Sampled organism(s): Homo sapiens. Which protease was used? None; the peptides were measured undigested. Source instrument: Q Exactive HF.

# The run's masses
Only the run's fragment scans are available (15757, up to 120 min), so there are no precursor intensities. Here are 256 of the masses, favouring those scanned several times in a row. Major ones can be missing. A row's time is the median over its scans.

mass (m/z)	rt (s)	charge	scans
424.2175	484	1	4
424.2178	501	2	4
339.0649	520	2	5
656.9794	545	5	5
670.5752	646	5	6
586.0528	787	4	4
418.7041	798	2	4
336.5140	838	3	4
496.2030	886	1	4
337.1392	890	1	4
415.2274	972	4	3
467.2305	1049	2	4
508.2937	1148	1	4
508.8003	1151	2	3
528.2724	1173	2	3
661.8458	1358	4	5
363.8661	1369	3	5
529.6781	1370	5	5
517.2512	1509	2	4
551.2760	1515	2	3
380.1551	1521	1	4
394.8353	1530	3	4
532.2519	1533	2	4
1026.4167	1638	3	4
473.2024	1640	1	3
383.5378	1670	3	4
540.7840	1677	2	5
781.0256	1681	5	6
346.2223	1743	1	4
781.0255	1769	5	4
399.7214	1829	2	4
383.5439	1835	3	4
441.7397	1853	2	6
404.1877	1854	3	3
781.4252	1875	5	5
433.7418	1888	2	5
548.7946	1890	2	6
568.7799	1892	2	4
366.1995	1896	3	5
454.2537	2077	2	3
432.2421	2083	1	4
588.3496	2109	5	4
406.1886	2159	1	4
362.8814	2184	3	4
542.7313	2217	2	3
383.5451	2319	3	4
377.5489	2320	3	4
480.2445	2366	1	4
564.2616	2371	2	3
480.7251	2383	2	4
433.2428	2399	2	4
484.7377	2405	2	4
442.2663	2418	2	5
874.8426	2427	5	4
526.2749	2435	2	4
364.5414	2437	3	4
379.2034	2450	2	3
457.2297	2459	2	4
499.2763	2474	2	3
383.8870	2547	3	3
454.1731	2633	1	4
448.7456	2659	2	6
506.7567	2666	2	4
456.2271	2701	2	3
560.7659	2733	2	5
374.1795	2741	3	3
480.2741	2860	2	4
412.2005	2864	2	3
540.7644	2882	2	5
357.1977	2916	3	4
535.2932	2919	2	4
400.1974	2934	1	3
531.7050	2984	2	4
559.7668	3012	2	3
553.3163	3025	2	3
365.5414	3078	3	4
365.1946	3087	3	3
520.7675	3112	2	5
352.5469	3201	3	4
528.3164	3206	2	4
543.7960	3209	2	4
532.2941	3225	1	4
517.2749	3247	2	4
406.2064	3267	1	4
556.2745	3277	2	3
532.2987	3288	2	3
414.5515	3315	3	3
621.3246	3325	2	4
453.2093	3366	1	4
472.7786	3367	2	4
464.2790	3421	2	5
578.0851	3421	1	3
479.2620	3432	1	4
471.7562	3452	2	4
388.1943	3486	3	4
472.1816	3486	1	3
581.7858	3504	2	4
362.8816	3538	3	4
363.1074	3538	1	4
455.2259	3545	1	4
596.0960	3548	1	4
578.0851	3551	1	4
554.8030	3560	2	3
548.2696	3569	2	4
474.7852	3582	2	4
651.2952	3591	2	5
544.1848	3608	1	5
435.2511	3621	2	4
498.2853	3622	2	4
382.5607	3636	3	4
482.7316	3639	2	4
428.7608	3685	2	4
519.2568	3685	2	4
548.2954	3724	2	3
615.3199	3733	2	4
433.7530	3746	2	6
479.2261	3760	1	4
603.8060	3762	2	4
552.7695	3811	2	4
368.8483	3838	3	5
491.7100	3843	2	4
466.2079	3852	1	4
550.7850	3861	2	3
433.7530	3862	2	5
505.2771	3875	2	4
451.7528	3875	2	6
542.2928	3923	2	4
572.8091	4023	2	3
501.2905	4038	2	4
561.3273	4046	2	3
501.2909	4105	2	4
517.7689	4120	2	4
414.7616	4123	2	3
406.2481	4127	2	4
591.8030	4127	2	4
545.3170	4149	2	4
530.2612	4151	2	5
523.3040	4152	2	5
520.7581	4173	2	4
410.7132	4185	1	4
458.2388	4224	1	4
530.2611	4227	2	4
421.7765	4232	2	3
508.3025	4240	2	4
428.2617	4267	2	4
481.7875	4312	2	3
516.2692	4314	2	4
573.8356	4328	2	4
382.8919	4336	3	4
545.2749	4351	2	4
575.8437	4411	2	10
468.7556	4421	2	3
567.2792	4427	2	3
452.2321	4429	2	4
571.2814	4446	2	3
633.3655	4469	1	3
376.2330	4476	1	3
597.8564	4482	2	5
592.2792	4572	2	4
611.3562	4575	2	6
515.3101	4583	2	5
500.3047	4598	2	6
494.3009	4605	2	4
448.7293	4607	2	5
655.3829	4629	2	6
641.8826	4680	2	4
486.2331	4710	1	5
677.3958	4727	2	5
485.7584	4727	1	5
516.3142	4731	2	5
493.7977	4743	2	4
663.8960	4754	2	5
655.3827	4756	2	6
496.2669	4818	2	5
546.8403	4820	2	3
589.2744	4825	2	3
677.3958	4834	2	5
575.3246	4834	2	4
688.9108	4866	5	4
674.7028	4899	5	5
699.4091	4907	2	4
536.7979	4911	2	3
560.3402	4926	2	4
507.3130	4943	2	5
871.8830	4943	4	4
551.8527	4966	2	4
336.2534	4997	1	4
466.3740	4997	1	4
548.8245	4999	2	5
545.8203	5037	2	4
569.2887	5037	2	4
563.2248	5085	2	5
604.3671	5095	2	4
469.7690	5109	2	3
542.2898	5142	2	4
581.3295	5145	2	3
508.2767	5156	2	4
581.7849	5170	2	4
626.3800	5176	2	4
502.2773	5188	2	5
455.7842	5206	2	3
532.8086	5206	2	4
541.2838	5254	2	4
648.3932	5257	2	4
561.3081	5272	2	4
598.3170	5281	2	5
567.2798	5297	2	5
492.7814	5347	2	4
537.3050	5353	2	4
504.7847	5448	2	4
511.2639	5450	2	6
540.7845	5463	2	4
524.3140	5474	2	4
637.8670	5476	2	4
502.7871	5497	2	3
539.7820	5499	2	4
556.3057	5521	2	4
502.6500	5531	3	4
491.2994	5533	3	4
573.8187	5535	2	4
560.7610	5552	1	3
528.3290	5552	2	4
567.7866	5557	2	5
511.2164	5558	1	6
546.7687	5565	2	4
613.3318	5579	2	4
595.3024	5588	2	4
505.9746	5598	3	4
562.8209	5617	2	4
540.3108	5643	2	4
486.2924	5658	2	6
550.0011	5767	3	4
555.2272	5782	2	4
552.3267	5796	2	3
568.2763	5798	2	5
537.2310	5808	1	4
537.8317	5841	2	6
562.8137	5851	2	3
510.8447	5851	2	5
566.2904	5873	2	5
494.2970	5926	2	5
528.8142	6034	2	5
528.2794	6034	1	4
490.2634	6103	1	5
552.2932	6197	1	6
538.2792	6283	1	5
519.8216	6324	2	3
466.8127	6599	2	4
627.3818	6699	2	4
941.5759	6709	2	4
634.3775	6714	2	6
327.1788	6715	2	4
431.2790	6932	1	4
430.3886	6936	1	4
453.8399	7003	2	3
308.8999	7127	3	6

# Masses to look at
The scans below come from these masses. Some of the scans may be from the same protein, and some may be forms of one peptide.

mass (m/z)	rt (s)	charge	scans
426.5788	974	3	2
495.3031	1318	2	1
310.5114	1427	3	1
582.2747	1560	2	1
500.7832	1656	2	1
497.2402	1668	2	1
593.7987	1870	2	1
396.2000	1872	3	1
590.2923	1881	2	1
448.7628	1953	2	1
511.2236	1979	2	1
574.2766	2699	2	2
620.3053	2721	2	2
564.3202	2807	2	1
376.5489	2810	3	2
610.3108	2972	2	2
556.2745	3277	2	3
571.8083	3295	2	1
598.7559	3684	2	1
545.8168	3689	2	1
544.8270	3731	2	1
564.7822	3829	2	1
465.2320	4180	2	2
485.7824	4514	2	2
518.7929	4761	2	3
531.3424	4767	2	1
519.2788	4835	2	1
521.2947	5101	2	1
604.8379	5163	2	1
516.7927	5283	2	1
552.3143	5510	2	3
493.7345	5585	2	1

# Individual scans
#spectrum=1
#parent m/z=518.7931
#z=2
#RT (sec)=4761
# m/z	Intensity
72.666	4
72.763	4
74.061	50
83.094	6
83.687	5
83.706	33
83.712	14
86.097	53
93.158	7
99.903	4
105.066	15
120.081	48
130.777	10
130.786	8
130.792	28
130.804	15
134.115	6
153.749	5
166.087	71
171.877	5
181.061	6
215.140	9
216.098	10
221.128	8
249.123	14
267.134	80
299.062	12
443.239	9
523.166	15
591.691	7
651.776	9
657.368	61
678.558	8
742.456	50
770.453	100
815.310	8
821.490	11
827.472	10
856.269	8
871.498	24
First choice: SQARTLITF, firm, 99%
Ions assigned: 770.453 = b7 | 267.134 = y2 | 166.087 = y1 | 657.368 = b6 | 86.097 = L/I immonium | 742.456 = a7 | 74.061 = T immonium | 120.081 = F immonium | 871.498 = b8 | 249.123 = y2-18 | 821.490 = y7 | 216.098 = b2 | 443.239 = b4 | 215.140 = TL internal

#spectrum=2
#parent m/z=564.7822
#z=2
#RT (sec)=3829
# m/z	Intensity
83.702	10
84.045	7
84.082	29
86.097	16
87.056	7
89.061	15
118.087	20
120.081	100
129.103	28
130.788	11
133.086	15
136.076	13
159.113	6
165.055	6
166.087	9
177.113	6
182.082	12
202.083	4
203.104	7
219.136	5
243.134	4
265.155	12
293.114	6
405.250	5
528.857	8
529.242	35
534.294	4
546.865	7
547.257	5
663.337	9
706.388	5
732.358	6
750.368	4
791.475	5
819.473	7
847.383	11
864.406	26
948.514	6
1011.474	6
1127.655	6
First choice: KYLEESNFV, firm, 99%
Ions assigned: 120.081 = F immonium | 84.082 = K-17 immonium | 864.406 = b7 | 118.087 = y1 | 86.097 = L/I immonium | 136.076 = Y immonium | 265.155 = y2 | 847.383 = b7-17 | 663.337 = b5 | 87.056 = N immonium | 84.045 = E-18 immonium | 1011.474 = b8 | 732.358 = b6-18 | 405.250 = b3 | 750.368 = b6 | 534.294 = b4 | 202.083 = SN internal | 243.134 = LE internal

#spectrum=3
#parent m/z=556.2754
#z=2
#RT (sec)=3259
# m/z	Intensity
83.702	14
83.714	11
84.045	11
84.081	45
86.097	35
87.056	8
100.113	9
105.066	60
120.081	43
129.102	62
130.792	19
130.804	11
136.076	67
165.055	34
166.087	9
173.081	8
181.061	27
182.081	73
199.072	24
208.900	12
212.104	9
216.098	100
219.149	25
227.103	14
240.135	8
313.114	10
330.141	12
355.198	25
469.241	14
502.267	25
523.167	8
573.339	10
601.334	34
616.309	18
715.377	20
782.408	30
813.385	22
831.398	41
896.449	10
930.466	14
First choice: SQNPEKFVY, firm, 99%
Ions assigned: 216.098 = b2 | 182.081 = y1 | 136.076 = Y immonium | 84.081 = K-17 immonium | 120.081 = F immonium | 831.398 = b7 | 601.334 = PEKFV internal | 782.408 = y6 | 355.198 = PEK internal | 502.267 = PEKF internal | 199.072 = b2-17 | 813.385 = b7-18 | 930.466 = b8 | 227.103 = PE internal | 469.241 = NPEK internal | 330.141 = b3 | 84.045 = E-18 immonium | 896.449 = y7 | 313.114 = b3-17 | 212.104 = NP internal | 87.056 = N immonium

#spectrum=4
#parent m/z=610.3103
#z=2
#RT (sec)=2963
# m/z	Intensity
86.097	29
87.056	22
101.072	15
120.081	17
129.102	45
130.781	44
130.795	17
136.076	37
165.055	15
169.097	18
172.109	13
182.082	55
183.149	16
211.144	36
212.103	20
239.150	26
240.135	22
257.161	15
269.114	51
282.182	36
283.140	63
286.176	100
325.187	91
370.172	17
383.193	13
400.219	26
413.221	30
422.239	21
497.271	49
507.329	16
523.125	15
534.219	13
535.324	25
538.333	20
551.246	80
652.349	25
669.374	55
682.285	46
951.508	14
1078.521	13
First choice: KQPAIMPGQSY, firm, 99%
Ions assigned: 551.246 = y5 | 283.140 = PGQ internal | 182.082 = y1 | 669.374 = b6 | 269.114 = y2 | 682.285 = y6 | 136.076 = Y immonium | 282.182 = PAI internal | 413.221 = PAIM internal | 86.097 = L/I immonium | 239.150 = b2-18 | 652.349 = b6-17 | 240.135 = b2-17 | 538.333 = b5 | 370.172 = PGQS internal | 257.161 = b2 | 101.072 = Q immonium | 951.508 = b9 | 534.219 = y5-17

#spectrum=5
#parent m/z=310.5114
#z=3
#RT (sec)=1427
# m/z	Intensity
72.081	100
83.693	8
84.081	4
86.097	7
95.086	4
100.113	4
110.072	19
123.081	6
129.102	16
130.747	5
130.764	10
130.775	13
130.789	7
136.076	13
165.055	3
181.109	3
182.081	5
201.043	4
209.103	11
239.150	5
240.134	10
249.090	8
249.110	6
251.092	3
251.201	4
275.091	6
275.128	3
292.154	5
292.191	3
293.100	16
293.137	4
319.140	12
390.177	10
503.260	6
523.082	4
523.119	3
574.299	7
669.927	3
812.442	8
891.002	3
First choice: VQKAIAHY, firm, 99%
Ions assigned: 72.081 = V immonium | 110.072 = H immonium | 136.076 = Y immonium | 319.140 = y2 | 209.103 = AH internal | 390.177 = y3 | 574.299 = y5 | 86.097 = L/I immonium | 503.260 = y4 | 182.081 = y1 | 84.081 = K-17 immonium | 181.109 = AH-28 internal

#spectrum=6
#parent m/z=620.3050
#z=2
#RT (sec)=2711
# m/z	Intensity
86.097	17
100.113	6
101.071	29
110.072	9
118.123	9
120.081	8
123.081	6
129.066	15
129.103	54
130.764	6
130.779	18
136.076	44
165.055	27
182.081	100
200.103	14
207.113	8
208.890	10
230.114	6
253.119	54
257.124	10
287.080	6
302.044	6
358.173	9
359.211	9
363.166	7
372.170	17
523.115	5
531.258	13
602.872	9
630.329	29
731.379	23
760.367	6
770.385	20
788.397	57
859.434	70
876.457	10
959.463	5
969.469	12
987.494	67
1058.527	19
First choice: KMVGDVTGAQAY, firm, 99%
Ions assigned: 182.081 = y1 | 859.434 = b9 | 987.494 = b10 | 788.397 = b8 | 253.119 = y2 | 136.076 = Y immonium | 101.071 = Q immonium | 630.329 = b6 | 731.379 = b7 | 770.385 = b8-18 | 1058.527 = b11 | 129.066 = GA internal | 200.103 = AQ internal | 531.258 = b5 | 257.124 = GAQ internal | 358.173 = TGAQ internal | 359.211 = b3 | 363.166 = y3-18 | 230.114 = TGA internal

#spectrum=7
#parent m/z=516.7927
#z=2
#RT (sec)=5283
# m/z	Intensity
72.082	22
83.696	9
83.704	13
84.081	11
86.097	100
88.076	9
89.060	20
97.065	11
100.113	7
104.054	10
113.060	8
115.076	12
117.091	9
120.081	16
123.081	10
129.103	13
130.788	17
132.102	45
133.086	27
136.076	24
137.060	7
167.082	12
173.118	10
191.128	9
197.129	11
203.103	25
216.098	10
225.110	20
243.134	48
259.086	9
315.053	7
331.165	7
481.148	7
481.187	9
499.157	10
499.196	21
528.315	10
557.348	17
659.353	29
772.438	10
First choice: SQKALMLEL, tentative, 50%; or KQVTAMIEI, tentative, 45%
The fragments do not clearly separate these candidates.
Ions assigned (top candidate): 86.097 = L/I immonium | 243.134 = y2-18 | 132.102 = y1 | 659.353 = b6 | 84.081 = K-17 immonium | 772.438 = b7 | 216.098 = b2 | 528.315 = b5 | 104.054 = M immonium

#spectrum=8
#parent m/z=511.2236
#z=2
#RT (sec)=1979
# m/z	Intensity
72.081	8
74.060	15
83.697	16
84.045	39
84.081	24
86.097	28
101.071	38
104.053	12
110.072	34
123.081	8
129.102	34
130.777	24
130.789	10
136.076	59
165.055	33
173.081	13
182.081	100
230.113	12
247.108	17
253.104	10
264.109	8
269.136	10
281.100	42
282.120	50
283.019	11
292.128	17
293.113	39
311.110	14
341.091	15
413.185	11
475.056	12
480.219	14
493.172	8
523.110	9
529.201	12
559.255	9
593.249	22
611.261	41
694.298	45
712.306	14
First choice: SGHPTMTQY, firm, 98%
Ions assigned: 182.081 = y1 | 136.076 = Y immonium | 282.120 = b3 | 694.298 = b7-18 | 611.261 = b6 | 84.045 = Q-17 immonium | 293.113 = y2-17 | 101.071 = Q immonium | 110.072 = H immonium | 593.249 = b6-18 | 292.128 = y2-18 | 74.060 = T immonium | 480.219 = b5 | 712.306 = b7 | 104.053 = M immonium | 230.113 = TQ internal | 559.255 = PTMTQ internal | 264.109 = b3-18

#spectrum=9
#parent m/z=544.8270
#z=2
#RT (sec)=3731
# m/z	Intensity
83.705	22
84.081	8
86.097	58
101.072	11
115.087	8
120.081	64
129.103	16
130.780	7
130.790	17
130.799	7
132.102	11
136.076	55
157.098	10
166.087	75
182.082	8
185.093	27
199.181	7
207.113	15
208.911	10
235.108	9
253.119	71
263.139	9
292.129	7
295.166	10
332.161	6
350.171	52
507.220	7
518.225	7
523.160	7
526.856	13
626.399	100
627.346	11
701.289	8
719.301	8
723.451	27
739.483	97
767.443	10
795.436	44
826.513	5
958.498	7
First choice: ILRKDIPSF, firm, 99%
Ions assigned: 626.399 = b5 | 739.483 = b6 | 166.087 = y1 | 253.119 = y2 | 120.081 = F immonium | 86.097 = L/I immonium | 350.171 = y3 | 185.093 = PS internal | 157.098 = PS-28 internal | 235.108 = y2-18 | 84.081 = K-17 immonium | 199.181 = a2 | 332.161 = y3-18

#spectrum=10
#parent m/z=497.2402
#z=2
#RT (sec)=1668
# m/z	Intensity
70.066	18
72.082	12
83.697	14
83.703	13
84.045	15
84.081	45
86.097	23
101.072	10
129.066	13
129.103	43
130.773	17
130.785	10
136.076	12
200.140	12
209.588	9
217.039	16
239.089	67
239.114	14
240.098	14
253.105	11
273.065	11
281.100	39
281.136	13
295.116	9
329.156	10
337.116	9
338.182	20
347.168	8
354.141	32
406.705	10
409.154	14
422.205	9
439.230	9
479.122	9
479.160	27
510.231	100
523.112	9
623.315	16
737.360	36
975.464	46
First choice: QQNIGDRY, firm, 99%
Ions assigned: 510.231 = y4 | 737.360 = y6 | 354.141 = b3-17 | 86.097 = L/I immonium | 338.182 = y2 | 623.315 = y5 | 84.045 = Q-17 immonium | 240.098 = b2-17 | 239.114 = b2-18 | 136.076 = Y immonium | 101.072 = a1 | 406.705 = b7^2 | 329.156 = GDR internal

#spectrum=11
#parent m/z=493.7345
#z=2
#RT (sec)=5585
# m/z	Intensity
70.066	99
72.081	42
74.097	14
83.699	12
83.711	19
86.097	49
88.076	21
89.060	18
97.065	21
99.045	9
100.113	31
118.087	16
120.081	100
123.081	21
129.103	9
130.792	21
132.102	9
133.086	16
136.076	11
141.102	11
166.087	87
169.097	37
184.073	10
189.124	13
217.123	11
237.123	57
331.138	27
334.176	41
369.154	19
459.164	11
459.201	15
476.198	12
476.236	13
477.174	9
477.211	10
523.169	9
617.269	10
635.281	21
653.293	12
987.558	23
First choice: TYGPSFPAF, fair, 70%; or none of these, speculative, 30%
Ions assigned: 120.081 = F immonium | 70.066 = P immonium | 166.087 = y1 | 237.123 = y2 | 334.176 = y3 | 169.097 = PA internal | 635.281 = b6-18 | 653.293 = b6 | 141.102 = PA-28 internal | 136.076 = Y immonium

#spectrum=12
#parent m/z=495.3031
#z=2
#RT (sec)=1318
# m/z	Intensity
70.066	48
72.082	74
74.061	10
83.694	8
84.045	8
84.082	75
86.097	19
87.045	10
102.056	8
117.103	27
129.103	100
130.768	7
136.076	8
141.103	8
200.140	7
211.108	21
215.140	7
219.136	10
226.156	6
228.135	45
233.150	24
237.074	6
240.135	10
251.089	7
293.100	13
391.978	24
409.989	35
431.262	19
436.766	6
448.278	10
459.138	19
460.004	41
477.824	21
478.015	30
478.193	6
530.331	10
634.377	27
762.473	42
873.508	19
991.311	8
First choice: VQKSVSKTL, firm, 99%
Ions assigned: 84.082 = K-17 immonium | 72.082 = V immonium | 228.135 = b2 | 762.473 = y7 | 634.377 = y6 | 233.150 = y2 | 211.108 = b2-17 | 873.508 = y8-17 | 86.097 = L/I immonium | 74.061 = T immonium | 448.278 = y4 | 84.045 = Q-17 immonium | 215.140 = y2-18 | 200.140 = a2 | 436.766 = y8-18^2

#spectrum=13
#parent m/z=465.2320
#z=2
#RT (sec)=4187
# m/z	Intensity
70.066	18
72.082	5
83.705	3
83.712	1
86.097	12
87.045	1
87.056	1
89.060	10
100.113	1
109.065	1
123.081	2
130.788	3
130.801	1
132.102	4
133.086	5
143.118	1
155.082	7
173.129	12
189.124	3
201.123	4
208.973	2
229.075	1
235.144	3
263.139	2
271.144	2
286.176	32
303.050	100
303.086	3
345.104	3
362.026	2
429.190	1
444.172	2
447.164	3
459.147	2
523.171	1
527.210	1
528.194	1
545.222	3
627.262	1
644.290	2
First choice: SLDDNVPGL, firm, 99%
Ions assigned: 286.176 = y3 | 70.066 = P immonium | 86.097 = L/I immonium | 173.129 = a2 | 72.082 = V immonium | 201.123 = b2 | 132.102 = y1 | 189.124 = y2 | 345.104 = DDN internal | 545.222 = b5 | 644.290 = b6 | 444.172 = DDNV internal | 627.262 = b6-17 | 527.210 = b5-18 | 528.194 = b5-17 | 87.056 = N immonium

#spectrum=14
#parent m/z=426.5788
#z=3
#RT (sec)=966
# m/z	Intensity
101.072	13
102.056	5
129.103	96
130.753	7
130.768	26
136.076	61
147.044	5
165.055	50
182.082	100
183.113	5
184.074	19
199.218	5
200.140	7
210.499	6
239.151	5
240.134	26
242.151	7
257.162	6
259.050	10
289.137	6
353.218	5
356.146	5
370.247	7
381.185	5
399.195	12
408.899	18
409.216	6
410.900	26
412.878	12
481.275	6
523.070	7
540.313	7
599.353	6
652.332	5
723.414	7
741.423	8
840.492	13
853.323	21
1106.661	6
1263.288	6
First choice: KQLQKDKQVY, firm, 99%
Ions assigned: 182.082 = y1 | 136.076 = Y immonium | 240.134 = b2-17 | 101.072 = Q immonium | 741.423 = b6 | 370.247 = b3 | 540.313 = b9-17^2 | 723.414 = b6-18 | 257.162 = b2 | 481.275 = b4-17 | 239.151 = b2-18 | 652.332 = y5 | 353.218 = b3-17

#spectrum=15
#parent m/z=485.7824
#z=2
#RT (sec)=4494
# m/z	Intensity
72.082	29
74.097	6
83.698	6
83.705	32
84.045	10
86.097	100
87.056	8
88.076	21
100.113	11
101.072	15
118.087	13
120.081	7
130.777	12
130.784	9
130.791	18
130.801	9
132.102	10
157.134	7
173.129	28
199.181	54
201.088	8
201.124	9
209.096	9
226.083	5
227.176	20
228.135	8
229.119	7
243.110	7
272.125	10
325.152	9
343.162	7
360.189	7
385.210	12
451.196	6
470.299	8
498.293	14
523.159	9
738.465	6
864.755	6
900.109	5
First choice: LLAEALNQV, firm, 99%
Ions assigned: 86.097 = L/I immonium | 199.181 = a2 | 72.082 = V immonium | 227.176 = b2 | 101.072 = Q immonium | 498.293 = b5 | 118.087 = y1 | 385.210 = LAEA internal | 272.125 = AEA internal | 84.045 = E-18 immonium | 87.056 = N immonium | 228.135 = y2-18 | 470.299 = a5 | 201.088 = AE internal | 343.162 = y3-17 | 229.119 = y2-17 | 360.189 = y3 | 243.110 = NQ internal

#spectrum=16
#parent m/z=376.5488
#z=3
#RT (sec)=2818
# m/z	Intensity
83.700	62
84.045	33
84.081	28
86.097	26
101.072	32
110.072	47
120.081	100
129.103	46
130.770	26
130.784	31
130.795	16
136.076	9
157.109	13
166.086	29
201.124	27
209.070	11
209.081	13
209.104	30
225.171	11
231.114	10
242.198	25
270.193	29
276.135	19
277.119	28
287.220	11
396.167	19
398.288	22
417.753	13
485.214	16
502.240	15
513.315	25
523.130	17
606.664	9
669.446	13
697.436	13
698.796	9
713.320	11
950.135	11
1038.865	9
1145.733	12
First choice: RIKDLAHQF, firm, 99%
Ions assigned: 120.081 = F immonium | 110.072 = H immonium | 84.045 = Q-17 immonium | 101.072 = Q immonium | 209.104 = AH internal | 270.193 = b2 | 166.086 = y1 | 84.081 = K-17 immonium | 277.119 = y2-17 | 86.097 = L/I immonium | 513.315 = b4 | 242.198 = a2 | 398.288 = b3 | 276.135 = y2-18 | 485.214 = y4-17 | 502.240 = y4 | 697.436 = b6 | 669.446 = a6 | 417.753 = b7^2 | 713.320 = y6-17

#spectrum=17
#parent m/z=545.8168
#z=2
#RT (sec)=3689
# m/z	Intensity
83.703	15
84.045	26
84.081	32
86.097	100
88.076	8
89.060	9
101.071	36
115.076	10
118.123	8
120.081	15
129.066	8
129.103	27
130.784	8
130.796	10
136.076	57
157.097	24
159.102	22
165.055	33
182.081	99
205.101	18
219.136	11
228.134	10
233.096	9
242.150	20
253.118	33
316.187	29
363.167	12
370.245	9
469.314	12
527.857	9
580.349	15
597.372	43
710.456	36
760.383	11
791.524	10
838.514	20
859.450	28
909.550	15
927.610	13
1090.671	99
First choice: KLQVQIQAY, firm, 99%
Ions assigned: 86.097 = L/I immonium | 182.081 = y1 | 136.076 = Y immonium | 597.372 = b5 | 101.071 = Q immonium | 710.456 = b6 | 253.118 = y2 | 84.081 = K-17 immonium | 84.045 = Q-17 immonium | 242.150 = LQ internal | 838.514 = b7 | 909.550 = b8 | 580.349 = b5-17 | 363.167 = y3-18 | 469.314 = b4 | 228.134 = QV internal | 370.245 = b3

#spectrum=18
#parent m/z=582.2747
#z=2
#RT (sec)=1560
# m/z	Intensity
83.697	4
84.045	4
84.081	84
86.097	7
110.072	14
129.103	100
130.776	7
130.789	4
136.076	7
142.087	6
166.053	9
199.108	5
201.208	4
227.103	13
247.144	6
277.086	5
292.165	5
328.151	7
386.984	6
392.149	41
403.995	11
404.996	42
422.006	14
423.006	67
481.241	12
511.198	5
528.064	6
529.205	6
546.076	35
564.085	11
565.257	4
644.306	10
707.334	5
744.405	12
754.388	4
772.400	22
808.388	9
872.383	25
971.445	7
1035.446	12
First choice: KYTEIHPEM[Oxidation], firm, 99%
Ions assigned: 84.081 = K-17 immonium | 392.149 = y3 | 872.383 = y7 | 772.400 = b6 | 110.072 = H immonium | 744.405 = a6 | 481.241 = TEIH internal | 1035.446 = y8 | 808.388 = y7-64 | 166.053 = y1 | 328.151 = y3-64 | 971.445 = y8-64 | 86.097 = L/I immonium | 136.076 = Y immonium | 529.205 = y4 | 292.165 = b2 | 511.198 = y4-18 | 707.334 = y6-64 | 277.086 = y2-18 | 754.388 = b6-18 | 84.045 = E-18 immonium

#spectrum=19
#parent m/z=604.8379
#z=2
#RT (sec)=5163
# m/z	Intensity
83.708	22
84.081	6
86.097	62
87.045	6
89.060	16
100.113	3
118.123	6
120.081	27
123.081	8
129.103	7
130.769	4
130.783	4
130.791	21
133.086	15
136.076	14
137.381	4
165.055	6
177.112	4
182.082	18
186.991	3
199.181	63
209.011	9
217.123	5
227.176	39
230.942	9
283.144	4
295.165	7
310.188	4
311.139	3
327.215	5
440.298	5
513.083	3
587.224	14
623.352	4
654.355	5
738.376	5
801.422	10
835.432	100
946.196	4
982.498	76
First choice: LIFPDRATLY, firm, 99%
Ions assigned: 835.432 = y7 | 982.498 = y8 | 199.181 = a2 | 86.097 = L/I immonium | 227.176 = b2 | 120.081 = F immonium | 182.082 = y1 | 136.076 = Y immonium | 295.165 = y2 | 654.355 = PDRATL internal | 738.376 = y6 | 623.352 = y5

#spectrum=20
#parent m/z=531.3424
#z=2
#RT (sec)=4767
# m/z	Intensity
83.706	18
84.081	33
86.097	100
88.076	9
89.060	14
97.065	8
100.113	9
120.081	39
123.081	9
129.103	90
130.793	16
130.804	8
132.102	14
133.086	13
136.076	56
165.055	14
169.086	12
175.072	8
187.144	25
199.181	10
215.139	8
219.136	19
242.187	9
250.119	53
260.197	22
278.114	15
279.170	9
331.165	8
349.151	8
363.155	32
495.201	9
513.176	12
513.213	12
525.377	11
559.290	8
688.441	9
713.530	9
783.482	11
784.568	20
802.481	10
First choice: NYAKVLLKL, good, 90%
Ions assigned: 86.097 = L/I immonium | 136.076 = Y immonium | 250.119 = a2 | 84.081 = K-17 immonium | 260.197 = y2 | 784.568 = y7 | 278.114 = b2 | 132.102 = y1 | 802.481 = b7 | 713.530 = y6 | 242.187 = y2-18 | 349.151 = b3 | 559.290 = b5-17

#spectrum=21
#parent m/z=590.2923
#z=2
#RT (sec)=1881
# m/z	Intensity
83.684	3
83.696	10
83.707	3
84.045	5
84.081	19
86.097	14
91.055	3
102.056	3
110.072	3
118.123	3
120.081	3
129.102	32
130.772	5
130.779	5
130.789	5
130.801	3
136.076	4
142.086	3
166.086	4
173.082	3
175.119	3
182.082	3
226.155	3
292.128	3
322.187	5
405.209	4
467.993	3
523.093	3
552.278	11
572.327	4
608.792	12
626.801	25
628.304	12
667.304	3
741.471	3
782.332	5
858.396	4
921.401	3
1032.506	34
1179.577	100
First choice: IQRDDTERF, firm, 99%
Ions assigned: 1179.577 = precursor | 86.097 = L/I immonium | 628.304 = b5 | 552.278 = y4 | 322.187 = y2 | 782.332 = y6 | 84.045 = E-18 immonium | 858.396 = b7 | 166.086 = y1 | 921.401 = y7-17 | 667.304 = y5 | 120.081 = F immonium | 102.056 = E immonium

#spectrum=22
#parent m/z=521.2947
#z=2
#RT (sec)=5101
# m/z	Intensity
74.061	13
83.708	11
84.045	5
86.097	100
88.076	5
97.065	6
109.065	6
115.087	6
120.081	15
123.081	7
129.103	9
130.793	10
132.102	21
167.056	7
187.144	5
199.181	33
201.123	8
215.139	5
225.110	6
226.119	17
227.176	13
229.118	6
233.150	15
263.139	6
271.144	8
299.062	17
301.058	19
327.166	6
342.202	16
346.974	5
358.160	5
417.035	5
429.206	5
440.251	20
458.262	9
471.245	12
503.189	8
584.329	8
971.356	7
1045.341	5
First choice: ILDIEPQTL, good, 90%
Ions assigned: 86.097 = L/I immonium | 199.181 = a2 | 132.102 = y1 | 440.251 = y4-18 | 226.119 = PQ internal | 342.202 = b3 | 233.150 = y2 | 227.176 = b2 | 74.061 = T immonium | 471.245 = LDIE internal | 458.262 = y4 | 584.329 = b5 | 201.123 = LD-28 internal | 229.118 = LD internal | 327.166 = PQT internal | 215.139 = y2-18 | 358.160 = DIE internal | 84.045 = E-18 immonium

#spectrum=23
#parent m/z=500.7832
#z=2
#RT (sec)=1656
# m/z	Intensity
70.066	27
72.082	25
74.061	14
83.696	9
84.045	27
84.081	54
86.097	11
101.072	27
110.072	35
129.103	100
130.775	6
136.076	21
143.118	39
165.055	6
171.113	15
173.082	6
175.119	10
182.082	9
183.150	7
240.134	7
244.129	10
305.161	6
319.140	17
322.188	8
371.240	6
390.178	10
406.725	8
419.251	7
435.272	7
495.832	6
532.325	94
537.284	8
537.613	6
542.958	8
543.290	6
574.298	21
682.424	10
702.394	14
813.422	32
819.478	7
Relative to scan 5, this peptide measures about 71.04 Da heavier. The peaks in common include that scan's y1, y2, y3 and y5.
First choice: AVQKAIAHY, firm, 99%
Ions assigned: 84.081 = K-17 immonium | 143.118 = a2 | 110.072 = H immonium | 813.422 = y7-17 | 84.045 = Q-17 immonium | 101.072 = Q immonium | 72.082 = V immonium | 136.076 = Y immonium | 574.298 = y5 | 319.140 = y2 | 171.113 = b2 | 702.394 = y6 | 86.097 = L/I immonium | 682.424 = b7 | 390.178 = y3 | 182.082 = y1 | 322.188 = IAH internal | 819.478 = b8

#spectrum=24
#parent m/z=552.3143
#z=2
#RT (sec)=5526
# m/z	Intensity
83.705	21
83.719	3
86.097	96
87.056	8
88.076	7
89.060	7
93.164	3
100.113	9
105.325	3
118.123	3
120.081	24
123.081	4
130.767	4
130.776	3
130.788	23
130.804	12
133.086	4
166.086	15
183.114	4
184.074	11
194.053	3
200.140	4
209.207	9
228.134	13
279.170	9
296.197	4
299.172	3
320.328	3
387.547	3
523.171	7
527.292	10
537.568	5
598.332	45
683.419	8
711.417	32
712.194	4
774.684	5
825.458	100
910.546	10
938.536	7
First choice: RLQEALNLF, firm, 99%
Ions assigned: 825.458 = b7 | 86.097 = L/I immonium | 598.332 = b5 | 711.417 = b6 | 120.081 = F immonium | 166.086 = y1 | 228.134 = LN internal | 527.292 = b4 | 910.546 = a8 | 279.170 = y2 | 683.419 = a6 | 87.056 = N immonium | 938.536 = b8 | 200.140 = LN-28 internal | 299.172 = ALN internal

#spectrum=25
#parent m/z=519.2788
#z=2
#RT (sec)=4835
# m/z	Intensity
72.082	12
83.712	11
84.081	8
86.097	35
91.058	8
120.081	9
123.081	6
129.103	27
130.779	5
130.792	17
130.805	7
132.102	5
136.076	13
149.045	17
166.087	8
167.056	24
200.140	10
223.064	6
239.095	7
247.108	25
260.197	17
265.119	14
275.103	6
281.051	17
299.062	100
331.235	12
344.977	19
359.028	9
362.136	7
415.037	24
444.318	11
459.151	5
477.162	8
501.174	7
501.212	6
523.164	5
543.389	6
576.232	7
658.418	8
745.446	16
First choice: EYSDVLAKL, firm, 99%
Ions assigned: 86.097 = L/I immonium | 260.197 = y2 | 745.446 = y7 | 265.119 = a2 | 136.076 = Y immonium | 331.235 = y3 | 72.082 = V immonium | 444.318 = y4 | 477.162 = b4-18 | 84.081 = K-17 immonium | 658.418 = y6 | 362.136 = b3-18 | 576.232 = b5-18 | 275.103 = b2-18 | 543.389 = y5 | 132.102 = y1

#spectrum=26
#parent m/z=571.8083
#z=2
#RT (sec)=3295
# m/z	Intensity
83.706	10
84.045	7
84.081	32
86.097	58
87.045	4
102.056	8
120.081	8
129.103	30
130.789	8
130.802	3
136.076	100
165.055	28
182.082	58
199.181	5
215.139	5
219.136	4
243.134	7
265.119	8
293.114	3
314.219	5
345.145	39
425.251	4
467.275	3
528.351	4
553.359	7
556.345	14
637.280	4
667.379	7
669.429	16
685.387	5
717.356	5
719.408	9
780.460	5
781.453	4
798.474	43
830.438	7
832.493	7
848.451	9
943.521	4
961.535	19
First choice: KGKEIIEYY, firm, 99%
Ions assigned: 136.076 = Y immonium | 86.097 = L/I immonium | 182.082 = y1 | 798.474 = b7 | 345.145 = y2 | 84.081 = K-17 immonium | 961.535 = b8 | 669.429 = b6 | 556.345 = b5 | 102.056 = E immonium | 265.119 = EY-28 internal | 243.134 = EI internal | 84.045 = E-18 immonium | 215.139 = EI-28 internal | 314.219 = b3 | 780.460 = b7-18 | 943.521 = b8-18 | 528.351 = a5 | 425.251 = b4-18 | 781.453 = b7-17 | 293.114 = EY internal

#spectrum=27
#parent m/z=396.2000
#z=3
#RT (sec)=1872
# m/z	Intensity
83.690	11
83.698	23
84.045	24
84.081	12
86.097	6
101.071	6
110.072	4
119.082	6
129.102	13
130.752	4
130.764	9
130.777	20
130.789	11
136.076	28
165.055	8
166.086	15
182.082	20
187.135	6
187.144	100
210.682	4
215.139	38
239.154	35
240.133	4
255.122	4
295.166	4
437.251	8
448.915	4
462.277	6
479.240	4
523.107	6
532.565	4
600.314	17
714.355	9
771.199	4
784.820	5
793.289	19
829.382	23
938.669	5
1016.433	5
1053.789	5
First choice: TQKDNYRVY, firm, 99%
Ions assigned: 136.076 = Y immonium | 84.045 = Q-17 immonium | 829.382 = y6 | 182.082 = y1 | 600.314 = y4 | 84.081 = K-17 immonium | 714.355 = y5 | 437.251 = y3 | 101.071 = Q immonium | 479.240 = y7^2

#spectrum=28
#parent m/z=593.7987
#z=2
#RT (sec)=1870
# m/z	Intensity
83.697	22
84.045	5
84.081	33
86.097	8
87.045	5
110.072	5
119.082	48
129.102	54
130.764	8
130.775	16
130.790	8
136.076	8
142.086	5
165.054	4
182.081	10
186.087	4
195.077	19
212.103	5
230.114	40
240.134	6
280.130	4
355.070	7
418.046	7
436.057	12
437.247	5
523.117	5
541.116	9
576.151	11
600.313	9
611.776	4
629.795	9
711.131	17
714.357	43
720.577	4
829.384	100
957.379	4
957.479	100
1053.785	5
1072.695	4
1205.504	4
Same neutral mass as scan 27, in a different charge state and at about the same time. The peaks in common include that scan's y1, y3, y4, y5 and y6.
First choice: TQKDNYRVY, firm, 99%
Ions assigned: 957.479 = y7 | 829.384 = y6 | 714.357 = y5 | 230.114 = b2 | 84.081 = K-17 immonium | 182.081 = y1 | 600.313 = y4 | 136.076 = Y immonium | 212.103 = b2-18 | 84.045 = Q-17 immonium | 437.247 = y3

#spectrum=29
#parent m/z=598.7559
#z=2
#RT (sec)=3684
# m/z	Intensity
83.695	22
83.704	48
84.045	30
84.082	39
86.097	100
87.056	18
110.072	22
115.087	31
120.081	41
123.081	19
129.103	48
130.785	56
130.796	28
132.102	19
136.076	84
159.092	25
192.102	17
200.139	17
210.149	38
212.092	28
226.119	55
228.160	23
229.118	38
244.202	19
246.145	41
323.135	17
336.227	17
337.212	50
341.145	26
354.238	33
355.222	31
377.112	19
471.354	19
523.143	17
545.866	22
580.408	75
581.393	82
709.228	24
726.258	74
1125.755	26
First choice: WYM[Oxidation]DNPQNL, good, 90%
Ions assigned: 86.097 = L/I immonium | 136.076 = Y immonium | 726.258 = b5 | 246.145 = y2 | 229.118 = y2-17 | 84.045 = Q-17 immonium | 159.092 = W immonium | 709.228 = b5-17 | 377.112 = M[Oxidation]DN internal | 132.102 = y1 | 87.056 = N immonium

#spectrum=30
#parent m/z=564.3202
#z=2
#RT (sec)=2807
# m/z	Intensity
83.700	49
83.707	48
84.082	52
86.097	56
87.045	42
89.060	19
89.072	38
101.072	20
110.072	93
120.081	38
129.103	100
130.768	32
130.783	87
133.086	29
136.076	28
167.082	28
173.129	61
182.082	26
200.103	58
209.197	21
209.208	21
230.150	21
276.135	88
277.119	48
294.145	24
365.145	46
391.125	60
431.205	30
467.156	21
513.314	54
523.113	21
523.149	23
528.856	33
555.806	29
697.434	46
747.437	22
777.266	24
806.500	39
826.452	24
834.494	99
First choice: RIKDLAHQF, good, 90%
Ions assigned: 834.494 = b7 | 110.072 = H immonium | 276.135 = y2-18 | 86.097 = L/I immonium | 513.314 = b4 | 84.082 = K-17 immonium | 277.119 = y2-17 | 697.434 = b6 | 806.500 = a7 | 120.081 = F immonium | 431.205 = y3 | 555.806 = precursor-17^2 | 294.145 = y2 | 101.072 = Q immonium

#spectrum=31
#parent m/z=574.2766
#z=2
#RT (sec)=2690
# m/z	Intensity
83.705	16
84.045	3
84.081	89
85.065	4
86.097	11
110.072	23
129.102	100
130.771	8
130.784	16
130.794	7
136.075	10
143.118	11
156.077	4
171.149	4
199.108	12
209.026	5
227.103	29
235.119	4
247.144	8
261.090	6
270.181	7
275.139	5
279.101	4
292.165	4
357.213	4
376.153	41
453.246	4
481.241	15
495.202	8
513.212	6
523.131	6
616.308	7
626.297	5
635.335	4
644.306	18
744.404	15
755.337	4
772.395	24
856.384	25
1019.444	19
Compared with scan 18, the neutral mass is about 16.00 Da lighter. Shared peaks include scan 18's b2 and b6. Moved by the same mass: that scan's y3 to 376.153, y4 to 513.212, y7 to 856.384, y8 to 1019.444.
First choice: KYTEIHPEM, firm, 99%
Ions assigned: 84.081 = K-17 immonium | 376.153 = y3 | 856.384 = y7 | 772.395 = b6 | 110.072 = H immonium | 1019.444 = y8 | 481.241 = TEIH internal | 744.404 = a6 | 86.097 = L/I immonium | 136.075 = Y immonium | 495.202 = y4-18 | 513.212 = y4 | 261.090 = y2-18 | 275.139 = b2-17 | 626.297 = y5 | 292.165 = b2 | 755.337 = y6 | 279.101 = y2 | 635.335 = b5 | 84.045 = E-18 immonium

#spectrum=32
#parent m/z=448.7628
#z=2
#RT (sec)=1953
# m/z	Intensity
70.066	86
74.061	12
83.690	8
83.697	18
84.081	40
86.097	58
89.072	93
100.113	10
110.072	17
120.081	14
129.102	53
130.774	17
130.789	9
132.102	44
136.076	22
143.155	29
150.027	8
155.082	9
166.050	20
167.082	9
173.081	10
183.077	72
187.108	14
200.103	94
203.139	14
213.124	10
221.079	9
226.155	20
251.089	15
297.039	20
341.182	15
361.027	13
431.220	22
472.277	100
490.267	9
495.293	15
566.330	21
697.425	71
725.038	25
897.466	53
First choice: AQPKPATAL, firm, 98%
Ions assigned: 472.277 = y5 | 200.103 = b2 | 70.066 = P immonium | 183.077 = b2-17 | 697.425 = y7 | 86.097 = L/I immonium | 132.102 = y1 | 84.081 = K-17 immonium | 566.330 = PKPATA internal | 226.155 = PK internal | 341.182 = PATA internal | 495.293 = PKPAT internal | 203.139 = y2 | 74.061 = T immonium

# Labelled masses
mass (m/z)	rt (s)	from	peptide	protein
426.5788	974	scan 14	KQLQKDKQVY	GNAS
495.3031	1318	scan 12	VQKSVSKTL	CLINT1
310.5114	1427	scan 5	VQKAIAHY	GBP5 (or a close relative)
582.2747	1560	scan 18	KYTEIHPEM[Oxidation]	CD38
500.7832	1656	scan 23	AVQKAIAHY	GBP5 (or a close relative)
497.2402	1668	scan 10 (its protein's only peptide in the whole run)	QQNIGDRY	LMO2 (rests on one peptide)
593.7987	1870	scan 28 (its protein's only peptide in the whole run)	TQKDNYRVY	NCF4 (rests on one peptide)
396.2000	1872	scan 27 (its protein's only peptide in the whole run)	TQKDNYRVY	NCF4 (rests on one peptide)
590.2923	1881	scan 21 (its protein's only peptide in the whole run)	IQRDDTERF	NT5C2 (rests on one peptide)
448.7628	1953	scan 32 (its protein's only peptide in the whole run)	AQPKPATAL	PDS5A (rests on one peptide)
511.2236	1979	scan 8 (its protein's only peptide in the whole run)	SGHPTMTQY	EAF2 (rests on one peptide)
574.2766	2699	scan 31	KYTEIHPEM	CD38
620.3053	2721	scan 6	KMVGDVTGAQAY	IFITM1 (or a close relative)
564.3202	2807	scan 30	RIKDLAHQF	CD38
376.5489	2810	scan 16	RIKDLAHQF	CD38
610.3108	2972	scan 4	KQPAIMPGQSY	HNRNPL
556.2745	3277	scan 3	SQNPEKFVY	MPP1
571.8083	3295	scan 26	KGKEIIEYY	SEC14L1
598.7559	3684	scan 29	WYM[Oxidation]DNPQNL	PLEKHA2 (or a close relative)
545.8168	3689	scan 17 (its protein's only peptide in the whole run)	KLQVQIQAY	FMNL3 (or a close relative) (rests on one peptide)
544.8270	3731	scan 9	ILRKDIPSF	PSMD8
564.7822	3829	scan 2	KYLEESNFV	SYK
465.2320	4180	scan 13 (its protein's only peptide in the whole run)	SLDDNVPGL	MSS51 (rests on one peptide)
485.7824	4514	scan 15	LLAEALNQV	PRKCD
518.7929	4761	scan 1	SQARTLITF	NUP93
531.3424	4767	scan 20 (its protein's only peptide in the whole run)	NYAKVLLKL	ALS2 (rests on one peptide)
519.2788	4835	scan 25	EYSDVLAKL	AHDC1
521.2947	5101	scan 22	ILDIEPQTL	MPP1
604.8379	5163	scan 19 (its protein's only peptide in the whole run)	LIFPDRATLY	PRMT1 (rests on one peptide)
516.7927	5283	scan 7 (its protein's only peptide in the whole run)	SQKALMLEL (uncertain)	UBE2R2, if the peptide is right (rests on one peptide)
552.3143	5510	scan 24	RLQEALNLF	GNAS
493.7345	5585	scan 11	TYGPSFPAF (uncertain)	RALGAPB, if the peptide is right

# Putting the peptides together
- Scans 3 and 22: 2 peptides of 55 kDa erythrocyte membrane protein (MPP1, Q00013). These scans cover residues 304-312 and 377-385 of its 466 residues.
- Scans 5 and 23: 2 peptides of Guanylate-binding protein 5 (GBP5, Q96PP8). These scans cover residues 325-333 of its 586 residues. Each could also come from a close relative.
- Scans 14 and 24: 2 peptides of Guanine nucleotide-binding protein G(s) subunit alpha isoforms short (GNAS, P63092). These scans cover residues 28-37 and 265-273 of its 394 residues.
- Scans 16, 18, 30 and 31: 2 peptides of ADP-ribosyl cyclase/cyclic ADP-ribose hydrolase 1 (CD38, P28907). These scans cover residues 69-77 and 127-135 of its 300 residues.